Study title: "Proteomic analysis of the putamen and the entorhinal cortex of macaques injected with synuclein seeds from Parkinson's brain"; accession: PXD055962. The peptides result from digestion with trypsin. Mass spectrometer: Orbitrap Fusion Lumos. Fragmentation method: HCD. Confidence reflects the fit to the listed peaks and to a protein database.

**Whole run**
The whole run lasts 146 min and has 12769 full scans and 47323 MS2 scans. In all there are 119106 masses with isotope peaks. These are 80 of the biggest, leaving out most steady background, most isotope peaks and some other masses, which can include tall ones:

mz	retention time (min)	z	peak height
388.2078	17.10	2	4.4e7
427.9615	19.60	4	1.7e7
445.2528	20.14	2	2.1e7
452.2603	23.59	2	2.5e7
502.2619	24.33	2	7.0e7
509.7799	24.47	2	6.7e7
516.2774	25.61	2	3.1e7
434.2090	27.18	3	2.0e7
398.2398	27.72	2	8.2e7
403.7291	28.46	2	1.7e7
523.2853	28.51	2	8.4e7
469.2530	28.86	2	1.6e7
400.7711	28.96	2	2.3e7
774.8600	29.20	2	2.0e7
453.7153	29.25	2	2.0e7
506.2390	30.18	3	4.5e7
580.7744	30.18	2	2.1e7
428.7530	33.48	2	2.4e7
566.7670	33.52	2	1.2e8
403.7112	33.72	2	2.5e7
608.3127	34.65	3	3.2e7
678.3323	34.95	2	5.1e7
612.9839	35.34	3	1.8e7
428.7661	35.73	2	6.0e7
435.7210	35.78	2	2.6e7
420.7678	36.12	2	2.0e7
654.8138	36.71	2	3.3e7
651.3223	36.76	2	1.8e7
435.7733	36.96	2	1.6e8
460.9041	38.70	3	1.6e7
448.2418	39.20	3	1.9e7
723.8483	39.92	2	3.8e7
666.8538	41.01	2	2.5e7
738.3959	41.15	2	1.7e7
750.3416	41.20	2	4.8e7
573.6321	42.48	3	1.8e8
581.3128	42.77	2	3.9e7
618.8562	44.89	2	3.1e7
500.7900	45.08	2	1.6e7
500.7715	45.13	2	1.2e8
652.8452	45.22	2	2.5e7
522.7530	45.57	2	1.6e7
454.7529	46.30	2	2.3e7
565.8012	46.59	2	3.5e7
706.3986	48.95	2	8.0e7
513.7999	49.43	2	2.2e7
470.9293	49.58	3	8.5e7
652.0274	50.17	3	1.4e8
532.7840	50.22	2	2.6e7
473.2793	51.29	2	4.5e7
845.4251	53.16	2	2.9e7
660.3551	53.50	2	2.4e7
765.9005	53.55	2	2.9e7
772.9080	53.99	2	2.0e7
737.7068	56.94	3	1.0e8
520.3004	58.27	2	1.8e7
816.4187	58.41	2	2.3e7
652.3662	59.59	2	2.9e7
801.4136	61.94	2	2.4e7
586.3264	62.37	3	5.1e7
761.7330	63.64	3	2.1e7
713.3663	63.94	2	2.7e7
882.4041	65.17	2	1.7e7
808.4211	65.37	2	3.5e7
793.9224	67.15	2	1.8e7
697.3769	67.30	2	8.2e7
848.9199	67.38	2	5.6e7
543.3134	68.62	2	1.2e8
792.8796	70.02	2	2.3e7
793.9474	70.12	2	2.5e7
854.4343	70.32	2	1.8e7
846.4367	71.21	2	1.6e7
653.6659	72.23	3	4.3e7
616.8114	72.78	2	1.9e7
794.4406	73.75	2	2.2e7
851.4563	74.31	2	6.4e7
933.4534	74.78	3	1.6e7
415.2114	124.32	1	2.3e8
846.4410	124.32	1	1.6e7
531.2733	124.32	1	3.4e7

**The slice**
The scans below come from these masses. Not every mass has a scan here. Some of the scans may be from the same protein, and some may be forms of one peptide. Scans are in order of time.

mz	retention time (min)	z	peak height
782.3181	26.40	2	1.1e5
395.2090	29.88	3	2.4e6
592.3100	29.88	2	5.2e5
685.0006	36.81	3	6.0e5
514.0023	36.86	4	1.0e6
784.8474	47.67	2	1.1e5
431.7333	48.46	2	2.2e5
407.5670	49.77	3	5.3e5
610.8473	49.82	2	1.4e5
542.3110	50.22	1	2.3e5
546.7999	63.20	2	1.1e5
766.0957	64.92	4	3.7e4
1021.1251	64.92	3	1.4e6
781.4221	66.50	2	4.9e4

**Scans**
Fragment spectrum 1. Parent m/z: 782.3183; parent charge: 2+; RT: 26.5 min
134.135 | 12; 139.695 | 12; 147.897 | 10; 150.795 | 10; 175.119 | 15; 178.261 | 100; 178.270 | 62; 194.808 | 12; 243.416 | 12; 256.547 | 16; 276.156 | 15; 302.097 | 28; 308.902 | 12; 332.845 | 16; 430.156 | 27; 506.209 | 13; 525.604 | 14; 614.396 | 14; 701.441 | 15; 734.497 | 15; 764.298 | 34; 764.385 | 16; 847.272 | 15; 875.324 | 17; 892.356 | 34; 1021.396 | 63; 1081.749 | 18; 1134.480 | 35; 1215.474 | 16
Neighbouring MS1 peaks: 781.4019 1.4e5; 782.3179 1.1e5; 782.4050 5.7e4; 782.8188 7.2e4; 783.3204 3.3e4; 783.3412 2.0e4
Suggested sequence: DGEQIEQEEDDEK, probability 99%
Interpreted peaks:
134.135 | 12 = unknown; 139.695 | 12 = unknown; 147.897 | 10 = unknown; 150.795 | 10 = unknown; 175.119 | 15 = unknown; 178.261 | 100 = unknown; 178.270 | 62 = unknown; 194.808 | 12 = unknown; 243.416 | 12 = unknown; 256.547 | 16 = unknown; 276.156 | 15 = y(2); 302.097 | 28 = b(3); 308.902 | 12 = unknown; 332.845 | 16 = unknown; 430.156 | 27 = b(4); 506.209 | 13 = y(4); 525.604 | 14 = unknown; 614.396 | 14 = unknown; 701.441 | 15 = unknown; 734.497 | 15 = unknown; 764.298 | 34 = y(6); 764.385 | 16 = unknown; 847.272 | 15 = unknown; 875.324 | 17 = y(7)-NH3; 892.356 | 34 = y(7); 1021.396 | 63 = y(8); 1081.749 | 18 = unknown; 1134.480 | 35 = y(9); 1215.474 | 16 = unknown

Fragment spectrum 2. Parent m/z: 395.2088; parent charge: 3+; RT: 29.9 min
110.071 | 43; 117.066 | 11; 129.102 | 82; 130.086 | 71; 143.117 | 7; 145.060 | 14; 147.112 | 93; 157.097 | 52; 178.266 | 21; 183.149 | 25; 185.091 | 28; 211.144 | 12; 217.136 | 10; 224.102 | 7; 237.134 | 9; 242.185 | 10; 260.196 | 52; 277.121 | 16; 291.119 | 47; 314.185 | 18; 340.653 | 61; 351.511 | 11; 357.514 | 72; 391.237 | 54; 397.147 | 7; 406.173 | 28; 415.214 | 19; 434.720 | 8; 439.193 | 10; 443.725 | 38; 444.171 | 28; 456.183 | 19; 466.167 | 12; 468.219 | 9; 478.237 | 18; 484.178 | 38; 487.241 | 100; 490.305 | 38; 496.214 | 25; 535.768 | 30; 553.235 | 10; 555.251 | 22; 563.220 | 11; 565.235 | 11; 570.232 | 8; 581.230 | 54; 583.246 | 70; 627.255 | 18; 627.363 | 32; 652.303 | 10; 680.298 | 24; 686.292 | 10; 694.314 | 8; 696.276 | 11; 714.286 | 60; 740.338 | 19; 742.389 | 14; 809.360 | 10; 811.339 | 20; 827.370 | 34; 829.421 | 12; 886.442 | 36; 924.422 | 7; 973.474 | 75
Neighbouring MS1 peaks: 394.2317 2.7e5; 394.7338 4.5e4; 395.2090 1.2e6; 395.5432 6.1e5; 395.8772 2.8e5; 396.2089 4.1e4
Suggested sequence: LPSGSDHVMLK, probability 99%
Interpreted peaks:
110.071 | 43 = Imm-H; 117.066 | 11 = internal SG-CO; 129.102 | 82 = y(1)-H2O; 130.086 | 71 = y(1)-NH3; 143.117 | 7 = unknown; 145.060 | 14 = internal SG; 147.112 | 93 = y(1); 157.097 | 52 = internal PS-CO; 178.266 | 21 = unknown; 183.149 | 25 = a(2); 185.091 | 28 = internal PS; 211.144 | 12 = b(2); 217.136 | 10 = unknown; 224.102 | 7 = unknown; 237.134 | 9 = internal HV; 242.185 | 10 = y(2)-H2O; 260.196 | 52 = y(2); 277.121 | 16 = unknown; 291.119 | 47 = unknown; 314.185 | 18 = y(5)(2+); 340.653 | 61 = unknown; 351.511 | 11 = unknown; 357.514 | 72 = y(10)(3+); 391.237 | 54 = y(3); 397.147 | 7 = internal GSDH; 406.173 | 28 = unknown; 415.214 | 19 = y(7)(2+); 434.720 | 8 = y(8)-H2O(2+); 439.193 | 10 = internal SDHV; 443.725 | 38 = y(8)(2+); 444.171 | 28 = internal PSGSD; 456.183 | 19 = unknown; 466.167 | 12 = unknown; 468.219 | 9 = unknown; 478.237 | 18 = y(9)-H2O(2+); 484.178 | 38 = unknown; 487.241 | 100 = y(9)(2+); 490.305 | 38 = y(4); 496.214 | 25 = unknown; 535.768 | 30 = y(10)(2+); 553.235 | 10 = unknown; 555.251 | 22 = unknown; 563.220 | 11 = unknown; 565.235 | 11 = unknown; 570.232 | 8 = unknown; 581.230 | 54 = internal PSGSDH; 583.246 | 70 = unknown; 627.255 | 18 = unknown; 627.363 | 32 = y(5); 652.303 | 10 = unknown; 680.298 | 24 = unknown; 686.292 | 10 = unknown; 694.314 | 8 = b(7); 696.276 | 11 = unknown; 714.286 | 60 = unknown; 740.338 | 19 = unknown; 742.389 | 14 = y(6); 809.360 | 10 = unknown; 811.339 | 20 = unknown; 827.370 | 34 = unknown; 829.421 | 12 = y(7); 886.442 | 36 = y(8); 924.422 | 7 = b(9); 973.474 | 75 = y(9)

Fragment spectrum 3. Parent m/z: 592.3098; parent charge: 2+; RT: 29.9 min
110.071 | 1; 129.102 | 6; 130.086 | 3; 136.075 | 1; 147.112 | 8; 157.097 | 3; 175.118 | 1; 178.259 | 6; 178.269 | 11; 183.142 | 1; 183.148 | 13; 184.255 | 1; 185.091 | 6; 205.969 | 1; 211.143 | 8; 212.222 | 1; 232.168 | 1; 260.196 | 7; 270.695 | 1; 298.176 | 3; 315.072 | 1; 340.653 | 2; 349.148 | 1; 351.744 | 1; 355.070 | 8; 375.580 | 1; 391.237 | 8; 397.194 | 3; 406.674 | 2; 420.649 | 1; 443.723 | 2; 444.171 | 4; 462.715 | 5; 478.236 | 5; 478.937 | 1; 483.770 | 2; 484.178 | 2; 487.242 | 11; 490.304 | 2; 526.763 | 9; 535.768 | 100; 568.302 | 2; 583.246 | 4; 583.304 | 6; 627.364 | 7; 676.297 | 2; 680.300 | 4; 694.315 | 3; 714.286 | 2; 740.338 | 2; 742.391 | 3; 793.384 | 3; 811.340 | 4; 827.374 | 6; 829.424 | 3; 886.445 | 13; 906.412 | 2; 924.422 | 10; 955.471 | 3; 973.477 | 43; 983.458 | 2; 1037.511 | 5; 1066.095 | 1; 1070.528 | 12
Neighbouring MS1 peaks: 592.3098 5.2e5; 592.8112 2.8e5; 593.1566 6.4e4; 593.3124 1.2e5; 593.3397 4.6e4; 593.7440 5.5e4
Same neutral mass as scan 2, in a different charge state and at about the same time. Shared peaks include scan 2's y(5), y(6), y(7), y(8), y(8)(2+), y(9), y(9)(2+) and y(10)(2+).
Suggested sequence: LPSGSDHVMLK, probability 99%
Interpreted peaks:
110.071 | 1 = Imm-H; 129.102 | 6 = y(1)-H2O; 130.086 | 3 = y(1)-NH3; 136.075 | 1 = unknown; 147.112 | 8 = y(1); 157.097 | 3 = internal PS-CO; 175.118 | 1 = unknown; 178.259 | 6 = unknown; 178.269 | 11 = unknown; 183.142 | 1 = unknown; 183.148 | 13 = a(2); 184.255 | 1 = unknown; 185.091 | 6 = internal PS; 205.969 | 1 = unknown; 211.143 | 8 = b(2); 212.222 | 1 = unknown; 232.168 | 1 = unknown; 260.196 | 7 = y(2); 270.695 | 1 = unknown; 298.176 | 3 = b(3); 315.072 | 1 = unknown; 340.653 | 2 = unknown; 349.148 | 1 = unknown; 351.744 | 1 = unknown; 355.070 | 8 = unknown; 375.580 | 1 = unknown; 391.237 | 8 = y(3); 397.194 | 3 = b(8)(2+); 406.674 | 2 = unknown; 420.649 | 1 = unknown; 443.723 | 2 = y(8)(2+); 444.171 | 4 = internal PSGSD; 462.715 | 5 = b(9)(2+); 478.236 | 5 = y(9)-H2O(2+); 478.937 | 1 = unknown; 483.770 | 2 = unknown; 484.178 | 2 = unknown; 487.242 | 11 = y(9)(2+); 490.304 | 2 = y(4); 526.763 | 9 = y(10)-H2O(2+); 535.768 | 100 = y(10)(2+); 568.302 | 2 = unknown; 583.246 | 4 = unknown; 583.304 | 6 = precursor-H2O(2+); 627.364 | 7 = y(5); 676.297 | 2 = unknown; 680.300 | 4 = unknown; 694.315 | 3 = b(7); 714.286 | 2 = unknown; 740.338 | 2 = unknown; 742.391 | 3 = y(6); 793.384 | 3 = b(8); 811.340 | 4 = unknown; 827.374 | 6 = unknown; 829.424 | 3 = y(7); 886.445 | 13 = y(8); 906.412 | 2 = b(9)-H2O; 924.422 | 10 = b(9); 955.471 | 3 = y(9)-H2O; 973.477 | 43 = y(9); 983.458 | 2 = unknown; 1037.511 | 5 = b(10); 1066.095 | 1 = unknown; 1070.528 | 12 = y(10)

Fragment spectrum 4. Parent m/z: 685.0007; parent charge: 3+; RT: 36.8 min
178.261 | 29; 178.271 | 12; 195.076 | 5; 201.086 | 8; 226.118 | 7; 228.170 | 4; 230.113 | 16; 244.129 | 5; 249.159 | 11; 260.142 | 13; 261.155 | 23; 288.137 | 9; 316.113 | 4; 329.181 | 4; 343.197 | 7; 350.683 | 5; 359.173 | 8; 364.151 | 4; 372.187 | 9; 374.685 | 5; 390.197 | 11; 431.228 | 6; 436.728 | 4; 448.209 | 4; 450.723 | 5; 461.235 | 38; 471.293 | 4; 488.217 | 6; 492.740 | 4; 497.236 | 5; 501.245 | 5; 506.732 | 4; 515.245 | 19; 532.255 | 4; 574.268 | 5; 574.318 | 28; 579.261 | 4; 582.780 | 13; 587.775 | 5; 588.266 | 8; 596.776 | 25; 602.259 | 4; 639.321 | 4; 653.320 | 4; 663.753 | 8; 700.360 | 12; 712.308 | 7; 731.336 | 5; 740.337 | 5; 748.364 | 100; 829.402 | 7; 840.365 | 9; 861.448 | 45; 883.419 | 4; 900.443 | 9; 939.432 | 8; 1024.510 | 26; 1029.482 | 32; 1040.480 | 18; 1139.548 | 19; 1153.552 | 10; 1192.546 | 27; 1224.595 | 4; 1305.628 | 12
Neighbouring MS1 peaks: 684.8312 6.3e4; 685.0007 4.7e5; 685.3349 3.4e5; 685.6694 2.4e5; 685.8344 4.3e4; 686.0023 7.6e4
Suggested sequence: KVDKNDEAEYIC[Propionamide]IAENK, probability 90%
Interpreted peaks:
178.261 | 29 = unknown; 178.271 | 12 = unknown; 195.076 | 5 = unknown; 201.086 | 8 = internal EA; 226.118 | 7 = unknown; 228.170 | 4 = b(2); 230.113 | 16 = unknown; 244.129 | 5 = y(2)-NH3; 249.159 | 11 = unknown; 260.142 | 13 = internal IC[Propionamide]-CO; 261.155 | 23 = y(2); 288.137 | 9 = internal IC[Propionamide]; 316.113 | 4 = internal DEA; 329.181 | 4 = unknown; 343.197 | 7 = b(3); 350.683 | 5 = b(6)(2+); 359.173 | 8 = internal C[Propionamide]IA; 364.151 | 4 = internal AEY; 372.187 | 9 = y(3)-H2O; 374.685 | 5 = y(6)(2+); 390.197 | 11 = y(3); 431.228 | 6 = y(7)(2+); 436.728 | 4 = unknown; 448.209 | 4 = unknown; 450.723 | 5 = b(8)(2+); 461.235 | 38 = y(4); 471.293 | 4 = b(4); 488.217 | 6 = internal C[Propionamide]IAE; 492.740 | 4 = unknown; 497.236 | 5 = unknown; 501.245 | 5 = unknown; 506.732 | 4 = b(9)-NH3(2+); 515.245 | 19 = b(9)(2+); 532.255 | 4 = unknown; 574.268 | 5 = unknown; 574.318 | 28 = y(5); 579.261 | 4 = unknown; 582.780 | 13 = unknown; 587.775 | 5 = b(10)-H2O(2+); 588.266 | 8 = b(10)-NH3(2+); 596.776 | 25 = b(10)(2+); 602.259 | 4 = unknown; 639.321 | 4 = unknown; 653.320 | 4 = b(11)(2+); 663.753 | 8 = unknown; 700.360 | 12 = b(6); 712.308 | 7 = unknown; 731.336 | 5 = y(6)-NH3; 740.337 | 5 = b(12)(2+); 748.364 | 100 = y(6); 829.402 | 7 = b(7); 840.365 | 9 = unknown; 861.448 | 45 = y(7); 883.419 | 4 = b(8)-NH3; 900.443 | 9 = b(8); 939.432 | 8 = unknown; 1024.510 | 26 = y(8); 1029.482 | 32 = b(9); 1040.480 | 18 = unknown; 1139.548 | 19 = unknown; 1153.552 | 10 = y(9); 1192.546 | 27 = b(10); 1224.595 | 4 = y(10); 1305.628 | 12 = b(11)

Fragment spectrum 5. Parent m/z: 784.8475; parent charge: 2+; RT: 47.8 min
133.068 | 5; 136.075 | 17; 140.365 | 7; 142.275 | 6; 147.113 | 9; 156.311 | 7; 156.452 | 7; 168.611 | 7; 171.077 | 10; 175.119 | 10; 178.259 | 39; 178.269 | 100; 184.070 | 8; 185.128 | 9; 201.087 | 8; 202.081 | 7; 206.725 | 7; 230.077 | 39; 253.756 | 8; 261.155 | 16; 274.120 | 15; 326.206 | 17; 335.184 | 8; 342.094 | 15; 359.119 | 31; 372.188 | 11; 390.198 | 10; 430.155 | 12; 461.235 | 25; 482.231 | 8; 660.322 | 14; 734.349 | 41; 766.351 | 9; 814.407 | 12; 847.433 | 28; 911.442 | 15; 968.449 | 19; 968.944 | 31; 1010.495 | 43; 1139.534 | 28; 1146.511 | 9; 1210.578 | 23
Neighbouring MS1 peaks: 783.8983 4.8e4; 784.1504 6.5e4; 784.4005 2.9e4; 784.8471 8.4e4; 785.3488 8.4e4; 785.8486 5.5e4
Against scan 4, the neutral mass is about 484.30 Da lighter. The peaks in common include scan 4's y(2), y(3) and y(4).
Suggested sequence: NDEAEYIC[Carbamidomethyl]IAENK, probability 99%
Interpreted peaks:
133.068 | 5 = unknown; 136.075 | 17 = Imm-Y; 140.365 | 7 = unknown; 142.275 | 6 = unknown; 147.113 | 9 = y(1); 156.311 | 7 = unknown; 156.452 | 7 = unknown; 168.611 | 7 = unknown; 171.077 | 10 = unknown; 175.119 | 10 = unknown; 178.259 | 39 = unknown; 178.269 | 100 = unknown; 184.070 | 8 = unknown; 185.128 | 9 = internal IA; 201.087 | 8 = internal EA; 202.081 | 7 = a(2); 206.725 | 7 = unknown; 230.077 | 39 = b(2); 253.756 | 8 = unknown; 261.155 | 16 = y(2); 274.120 | 15 = internal IC[Carbamidomethyl]; 326.206 | 17 = unknown; 335.184 | 8 = unknown; 342.094 | 15 = b(3)-NH3; 359.119 | 31 = b(3); 372.188 | 11 = y(3)-H2O; 390.198 | 10 = y(3); 430.155 | 12 = b(4); 461.235 | 25 = y(4); 482.231 | 8 = unknown; 660.322 | 14 = unknown; 734.349 | 41 = y(6); 766.351 | 9 = unknown; 814.407 | 12 = unknown; 847.433 | 28 = y(7); 911.442 | 15 = unknown; 968.449 | 19 = unknown; 968.944 | 31 = unknown; 1010.495 | 43 = y(8); 1139.534 | 28 = y(9); 1146.511 | 9 = unknown; 1210.578 | 23 = y(10)

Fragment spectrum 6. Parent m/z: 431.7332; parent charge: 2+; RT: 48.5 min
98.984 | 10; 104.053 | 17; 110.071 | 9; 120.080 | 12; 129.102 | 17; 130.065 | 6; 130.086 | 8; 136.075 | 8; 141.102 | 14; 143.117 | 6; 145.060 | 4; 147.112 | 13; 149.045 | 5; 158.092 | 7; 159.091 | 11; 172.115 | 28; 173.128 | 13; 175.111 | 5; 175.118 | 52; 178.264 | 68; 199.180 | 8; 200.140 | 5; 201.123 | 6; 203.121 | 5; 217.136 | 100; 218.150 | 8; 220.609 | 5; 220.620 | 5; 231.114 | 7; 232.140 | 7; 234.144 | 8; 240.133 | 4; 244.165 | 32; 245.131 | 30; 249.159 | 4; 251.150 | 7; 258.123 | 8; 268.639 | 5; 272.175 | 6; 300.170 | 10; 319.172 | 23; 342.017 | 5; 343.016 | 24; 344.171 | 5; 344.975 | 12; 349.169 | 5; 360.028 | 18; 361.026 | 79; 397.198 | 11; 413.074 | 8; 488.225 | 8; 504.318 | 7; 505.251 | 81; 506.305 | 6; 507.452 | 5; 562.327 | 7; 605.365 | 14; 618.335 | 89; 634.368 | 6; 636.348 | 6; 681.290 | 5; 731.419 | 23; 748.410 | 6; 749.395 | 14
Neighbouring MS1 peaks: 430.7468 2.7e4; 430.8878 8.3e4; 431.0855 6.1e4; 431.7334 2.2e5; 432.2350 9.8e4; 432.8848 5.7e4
Suggested sequence: MLIWSGR, probability 99%
Interpreted peaks:
98.984 | 10 = unknown; 104.053 | 17 = Imm-M; 110.071 | 9 = unknown; 120.080 | 12 = unknown; 129.102 | 17 = unknown; 130.065 | 6 = unknown; 130.086 | 8 = unknown; 136.075 | 8 = unknown; 141.102 | 14 = unknown; 143.117 | 6 = unknown; 145.060 | 4 = internal SG; 147.112 | 13 = unknown; 149.045 | 5 = unknown; 158.092 | 7 = y(1)-NH3; 159.091 | 11 = Imm-W; 172.115 | 28 = unknown; 173.128 | 13 = unknown; 175.111 | 5 = unknown; 175.118 | 52 = y(1); 178.264 | 68 = unknown; 199.180 | 8 = unknown; 200.140 | 5 = unknown; 201.123 | 6 = unknown; 203.121 | 5 = unknown; 217.136 | 100 = a(2); 218.150 | 8 = unknown; 220.609 | 5 = unknown; 220.620 | 5 = unknown; 231.114 | 7 = unknown; 232.140 | 7 = y(2); 234.144 | 8 = unknown; 240.133 | 4 = unknown; 244.165 | 32 = unknown; 245.131 | 30 = b(2); 249.159 | 4 = unknown; 251.150 | 7 = unknown; 258.123 | 8 = unknown; 268.639 | 5 = unknown; 272.175 | 6 = internal IW-CO; 300.170 | 10 = internal IW; 319.172 | 23 = y(3); 342.017 | 5 = unknown; 343.016 | 24 = unknown; 344.171 | 5 = unknown; 344.975 | 12 = unknown; 349.169 | 5 = unknown; 360.028 | 18 = unknown; 361.026 | 79 = unknown; 397.198 | 11 = unknown; 413.074 | 8 = unknown; 488.225 | 8 = y(4)-NH3; 504.318 | 7 = unknown; 505.251 | 81 = y(4); 506.305 | 6 = unknown; 507.452 | 5 = unknown; 562.327 | 7 = unknown; 605.365 | 14 = unknown; 618.335 | 89 = y(5); 634.368 | 6 = unknown; 636.348 | 6 = unknown; 681.290 | 5 = unknown; 731.419 | 23 = y(6); 748.410 | 6 = unknown; 749.395 | 14 = unknown

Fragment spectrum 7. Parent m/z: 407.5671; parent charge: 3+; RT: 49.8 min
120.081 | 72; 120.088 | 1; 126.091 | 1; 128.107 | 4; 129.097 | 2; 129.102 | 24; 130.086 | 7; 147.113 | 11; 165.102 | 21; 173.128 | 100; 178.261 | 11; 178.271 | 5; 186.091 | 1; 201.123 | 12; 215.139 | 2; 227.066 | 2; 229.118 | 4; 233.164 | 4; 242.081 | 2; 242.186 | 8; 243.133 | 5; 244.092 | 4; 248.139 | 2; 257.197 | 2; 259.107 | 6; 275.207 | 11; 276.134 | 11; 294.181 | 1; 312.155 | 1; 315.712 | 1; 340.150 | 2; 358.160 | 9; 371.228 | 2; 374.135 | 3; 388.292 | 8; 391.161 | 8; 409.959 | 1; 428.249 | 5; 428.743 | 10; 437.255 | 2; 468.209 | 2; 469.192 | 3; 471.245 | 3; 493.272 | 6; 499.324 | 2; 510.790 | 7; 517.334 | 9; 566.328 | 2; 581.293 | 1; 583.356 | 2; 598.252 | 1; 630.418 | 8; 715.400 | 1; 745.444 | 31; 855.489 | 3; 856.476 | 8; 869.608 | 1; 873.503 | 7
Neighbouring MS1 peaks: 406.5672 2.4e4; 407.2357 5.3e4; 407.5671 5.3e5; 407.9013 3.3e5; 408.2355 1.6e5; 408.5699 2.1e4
Suggested sequence: SLFQDLELKK, probability 99%
Interpreted peaks:
120.081 | 72 = Imm-F; 120.088 | 1 = unknown; 126.091 | 1 = unknown; 128.107 | 4 = unknown; 129.097 | 2 = unknown; 129.102 | 24 = y(1)-H2O; 130.086 | 7 = y(1)-NH3; 147.113 | 11 = y(1); 165.102 | 21 = unknown; 173.128 | 100 = a(2); 178.261 | 11 = unknown; 178.271 | 5 = unknown; 186.091 | 1 = unknown; 201.123 | 12 = b(2); 215.139 | 2 = internal LE-CO; 227.066 | 2 = unknown; 229.118 | 4 = internal DL; 233.164 | 4 = unknown; 242.081 | 2 = unknown; 242.186 | 8 = internal LK; 243.133 | 5 = internal LE; 244.092 | 4 = internal QD; 248.139 | 2 = internal FQ-CO; 257.197 | 2 = y(2)-H2O; 259.107 | 6 = unknown; 275.207 | 11 = y(2); 276.134 | 11 = internal FQ; 294.181 | 1 = unknown; 312.155 | 1 = unknown; 315.712 | 1 = y(5)(2+); 340.150 | 2 = internal DLE-H2O; 358.160 | 9 = internal DLE; 371.228 | 2 = internal ELK; 374.135 | 3 = unknown; 388.292 | 8 = y(3); 391.161 | 8 = internal FQD; 409.959 | 1 = unknown; 428.249 | 5 = y(7)-H2O(2+); 428.743 | 10 = y(7)-NH3(2+); 437.255 | 2 = y(7)(2+); 468.209 | 2 = unknown; 469.192 | 3 = unknown; 471.245 | 3 = internal DLEL; 493.272 | 6 = unknown; 499.324 | 2 = y(4)-H2O; 510.790 | 7 = y(8)(2+); 517.334 | 9 = y(4); 566.328 | 2 = unknown; 581.293 | 1 = unknown; 583.356 | 2 = unknown; 598.252 | 1 = unknown; 630.418 | 8 = y(5); 715.400 | 1 = unknown; 745.444 | 31 = y(6); 855.489 | 3 = y(7)-H2O; 856.476 | 8 = y(7)-NH3; 869.608 | 1 = unknown; 873.503 | 7 = y(7)

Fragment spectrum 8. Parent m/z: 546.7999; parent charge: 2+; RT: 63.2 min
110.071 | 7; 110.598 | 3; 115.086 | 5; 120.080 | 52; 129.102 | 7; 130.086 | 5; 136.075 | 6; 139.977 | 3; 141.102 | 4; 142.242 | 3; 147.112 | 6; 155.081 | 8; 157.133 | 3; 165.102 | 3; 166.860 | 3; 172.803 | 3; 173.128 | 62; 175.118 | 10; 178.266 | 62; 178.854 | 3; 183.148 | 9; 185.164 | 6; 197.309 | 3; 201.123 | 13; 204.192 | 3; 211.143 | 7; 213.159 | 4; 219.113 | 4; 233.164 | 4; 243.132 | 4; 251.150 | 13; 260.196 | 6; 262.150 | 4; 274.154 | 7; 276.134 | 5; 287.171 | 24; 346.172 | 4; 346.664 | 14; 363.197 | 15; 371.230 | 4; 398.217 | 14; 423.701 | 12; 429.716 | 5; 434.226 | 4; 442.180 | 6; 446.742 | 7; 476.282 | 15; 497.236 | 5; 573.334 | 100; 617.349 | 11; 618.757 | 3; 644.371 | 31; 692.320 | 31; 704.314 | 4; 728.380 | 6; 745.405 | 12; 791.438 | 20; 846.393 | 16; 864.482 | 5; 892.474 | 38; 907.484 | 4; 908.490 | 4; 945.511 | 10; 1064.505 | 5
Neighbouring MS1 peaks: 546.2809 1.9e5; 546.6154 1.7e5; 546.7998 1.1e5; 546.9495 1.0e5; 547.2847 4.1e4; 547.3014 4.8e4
Relative to scan 7, this peptide measures about 128.09 Da lighter. Recurring here: that scan's b(2) and y(1). Shifted by that mass, divided by the ion's charge: scan 7's y(3) to 260.20 (y(2) here), y(6) to 617.35 (y(5) here), y(7) to 745.41 (y(6) here), y(8)(2+) to 446.74 (y(7)(2+) here).
Suggested sequence: SLFQDLELK, probability 99%
Interpreted peaks:
110.071 | 7 = unknown; 110.598 | 3 = unknown; 115.086 | 5 = unknown; 120.080 | 52 = Imm-F; 129.102 | 7 = y(1)-H2O; 130.086 | 5 = y(1)-NH3; 136.075 | 6 = unknown; 139.977 | 3 = unknown; 141.102 | 4 = unknown; 142.242 | 3 = unknown; 147.112 | 6 = y(1); 155.081 | 8 = unknown; 157.133 | 3 = unknown; 165.102 | 3 = unknown; 166.860 | 3 = unknown; 172.803 | 3 = unknown; 173.128 | 62 = a(2); 175.118 | 10 = unknown; 178.266 | 62 = unknown; 178.854 | 3 = unknown; 183.148 | 9 = unknown; 185.164 | 6 = unknown; 197.309 | 3 = unknown; 201.123 | 13 = b(2); 204.192 | 3 = unknown; 211.143 | 7 = unknown; 213.159 | 4 = unknown; 219.113 | 4 = unknown; 233.164 | 4 = unknown; 243.132 | 4 = unknown; 251.150 | 13 = unknown; 260.196 | 6 = y(2); 262.150 | 4 = unknown; 274.154 | 7 = unknown; 276.134 | 5 = unknown; 287.171 | 24 = unknown; 346.172 | 4 = unknown; 346.664 | 14 = unknown; 363.197 | 15 = unknown; 371.230 | 4 = y(3)-H2O; 398.217 | 14 = unknown; 423.701 | 12 = unknown; 429.716 | 5 = unknown; 434.226 | 4 = unknown; 442.180 | 6 = unknown; 446.742 | 7 = y(7)(2+); 476.282 | 15 = unknown; 497.236 | 5 = unknown; 573.334 | 100 = unknown; 617.349 | 11 = y(5); 618.757 | 3 = unknown; 644.371 | 31 = unknown; 692.320 | 31 = unknown; 704.314 | 4 = unknown; 728.380 | 6 = y(6)-NH3; 745.405 | 12 = y(6); 791.438 | 20 = unknown; 846.393 | 16 = unknown; 864.482 | 5 = unknown; 892.474 | 38 = y(7); 907.484 | 4 = unknown; 908.490 | 4 = unknown; 945.511 | 10 = unknown; 1064.505 | 5 = unknown

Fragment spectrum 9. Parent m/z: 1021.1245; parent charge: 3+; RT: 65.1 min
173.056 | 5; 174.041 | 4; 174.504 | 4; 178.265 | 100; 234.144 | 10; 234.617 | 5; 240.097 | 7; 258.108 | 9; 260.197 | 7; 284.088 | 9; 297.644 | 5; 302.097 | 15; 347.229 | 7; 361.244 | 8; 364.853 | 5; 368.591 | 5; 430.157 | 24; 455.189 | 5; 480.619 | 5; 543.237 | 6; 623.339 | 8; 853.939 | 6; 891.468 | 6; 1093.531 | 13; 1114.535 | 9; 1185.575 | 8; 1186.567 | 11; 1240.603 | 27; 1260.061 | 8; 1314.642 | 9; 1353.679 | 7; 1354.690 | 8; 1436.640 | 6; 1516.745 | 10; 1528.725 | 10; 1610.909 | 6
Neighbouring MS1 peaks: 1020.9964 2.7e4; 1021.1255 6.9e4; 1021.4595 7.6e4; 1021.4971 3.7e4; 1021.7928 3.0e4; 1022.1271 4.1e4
Suggested sequence: DGEQIEQEEDDEKYIFSDDSSQLTIK, probability 90%
Interpreted peaks:
173.056 | 5 = b(2); 174.041 | 4 = unknown; 174.504 | 4 = unknown; 178.265 | 100 = unknown; 234.144 | 10 = unknown; 234.617 | 5 = unknown; 240.097 | 7 = unknown; 258.108 | 9 = unknown; 260.197 | 7 = y(2); 284.088 | 9 = b(3)-H2O; 297.644 | 5 = unknown; 302.097 | 15 = b(3); 347.229 | 7 = unknown; 361.244 | 8 = y(3); 364.853 | 5 = unknown; 368.591 | 5 = unknown; 430.157 | 24 = b(4); 455.189 | 5 = unknown; 480.619 | 5 = unknown; 543.237 | 6 = b(5); 623.339 | 8 = unknown; 853.939 | 6 = unknown; 891.468 | 6 = y(8); 1093.531 | 13 = y(10); 1114.535 | 9 = unknown; 1185.575 | 8 = unknown; 1186.567 | 11 = unknown; 1240.603 | 27 = y(11); 1260.061 | 8 = y(21)(2+); 1314.642 | 9 = unknown; 1353.679 | 7 = y(12); 1354.690 | 8 = y(12) iso1; 1436.640 | 6 = y(24)-NH3(2+); 1516.745 | 10 = y(13); 1528.725 | 10 = unknown; 1610.909 | 6 = unknown
Further peaks fit a co-eluting peptide: GIVDQSQQAYQEAFEISK (2+), giving 234.14 is y(2), 347.23 is y(3), 623.34 is y(5), 1114.54 is y(9), 1185.58 is y(10), 1528.73 is y(13)

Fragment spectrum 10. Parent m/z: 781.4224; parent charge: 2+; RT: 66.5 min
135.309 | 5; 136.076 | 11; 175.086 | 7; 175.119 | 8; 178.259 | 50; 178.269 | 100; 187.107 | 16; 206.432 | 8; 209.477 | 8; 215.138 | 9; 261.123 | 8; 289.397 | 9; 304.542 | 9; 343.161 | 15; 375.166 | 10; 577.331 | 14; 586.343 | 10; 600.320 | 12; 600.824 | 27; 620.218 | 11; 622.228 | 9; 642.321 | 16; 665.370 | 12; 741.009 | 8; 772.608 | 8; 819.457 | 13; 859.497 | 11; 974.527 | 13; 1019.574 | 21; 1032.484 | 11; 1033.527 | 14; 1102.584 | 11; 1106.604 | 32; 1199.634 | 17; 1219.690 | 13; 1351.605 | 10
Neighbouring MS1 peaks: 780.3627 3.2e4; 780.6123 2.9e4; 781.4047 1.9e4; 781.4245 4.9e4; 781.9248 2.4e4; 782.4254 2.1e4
Suggested sequence: DVQLSTVELSITTR, probability 90%
Interpreted peaks:
135.309 | 5 = unknown; 136.076 | 11 = unknown; 175.086 | 7 = unknown; 175.119 | 8 = y(1); 178.259 | 50 = unknown; 178.269 | 100 = unknown; 187.107 | 16 = a(2); 206.432 | 8 = unknown; 209.477 | 8 = unknown; 215.138 | 9 = unknown; 261.123 | 8 = unknown; 289.397 | 9 = unknown; 304.542 | 9 = unknown; 343.161 | 15 = b(3); 375.166 | 10 = unknown; 577.331 | 14 = y(5); 586.343 | 10 = unknown; 600.320 | 12 = unknown; 600.824 | 27 = unknown; 620.218 | 11 = unknown; 622.228 | 9 = unknown; 642.321 | 16 = unknown; 665.370 | 12 = y(12)-H2O(2+); 741.009 | 8 = unknown; 772.608 | 8 = unknown; 819.457 | 13 = y(7); 859.497 | 11 = unknown; 974.527 | 13 = unknown; 1019.574 | 21 = y(9); 1032.484 | 11 = unknown; 1033.527 | 14 = unknown; 1102.584 | 11 = unknown; 1106.604 | 32 = y(10); 1199.634 | 17 = unknown; 1219.690 | 13 = y(11); 1351.605 | 10 = unknown

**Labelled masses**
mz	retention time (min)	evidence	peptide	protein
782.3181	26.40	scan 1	DGEQIEQEEDDEK	NCAM1
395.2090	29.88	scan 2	LPSGSDHVMLK	NCAM1
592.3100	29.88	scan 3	LPSGSDHVMLK	NCAM1
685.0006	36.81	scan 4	KVDKNDEAEYIC[Propionamide]IAENK	NCAM1
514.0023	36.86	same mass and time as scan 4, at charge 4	KVDKNDEAEYIC[Propionamide]IAENK	NCAM1
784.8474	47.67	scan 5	NDEAEYIC[Carbamidomethyl]IAENK	NCAM1
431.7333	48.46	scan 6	MLIWSGR	FAM162A
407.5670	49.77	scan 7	SLFQDLELKK	GRIA2
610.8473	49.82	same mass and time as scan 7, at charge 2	SLFQDLELKK	GRIA2
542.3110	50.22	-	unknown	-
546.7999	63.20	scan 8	SLFQDLELK	GRIA2
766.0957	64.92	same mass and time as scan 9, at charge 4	DGEQIEQEEDDEKYIFSDDSSQLTIK	NCAM1
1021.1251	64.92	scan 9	DGEQIEQEEDDEKYIFSDDSSQLTIK	NCAM1
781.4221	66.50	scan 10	DVQLSTVELSITTR	AGK

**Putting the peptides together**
- Scans 1, 2, 3, 4, 5 and 9: 5 peptides of Neural cell adhesion molecule 1 (NCAM1, A0A2I3NI70, Papio anubis). These scans cover residues 303-345 and 719-729 of its 1187 residues.
- Scans 7 and 8: 2 peptides of Glutamate receptor (GRIA2, A0A2I3LN27, Papio anubis). These scans cover residues 194-203 of its 883 residues.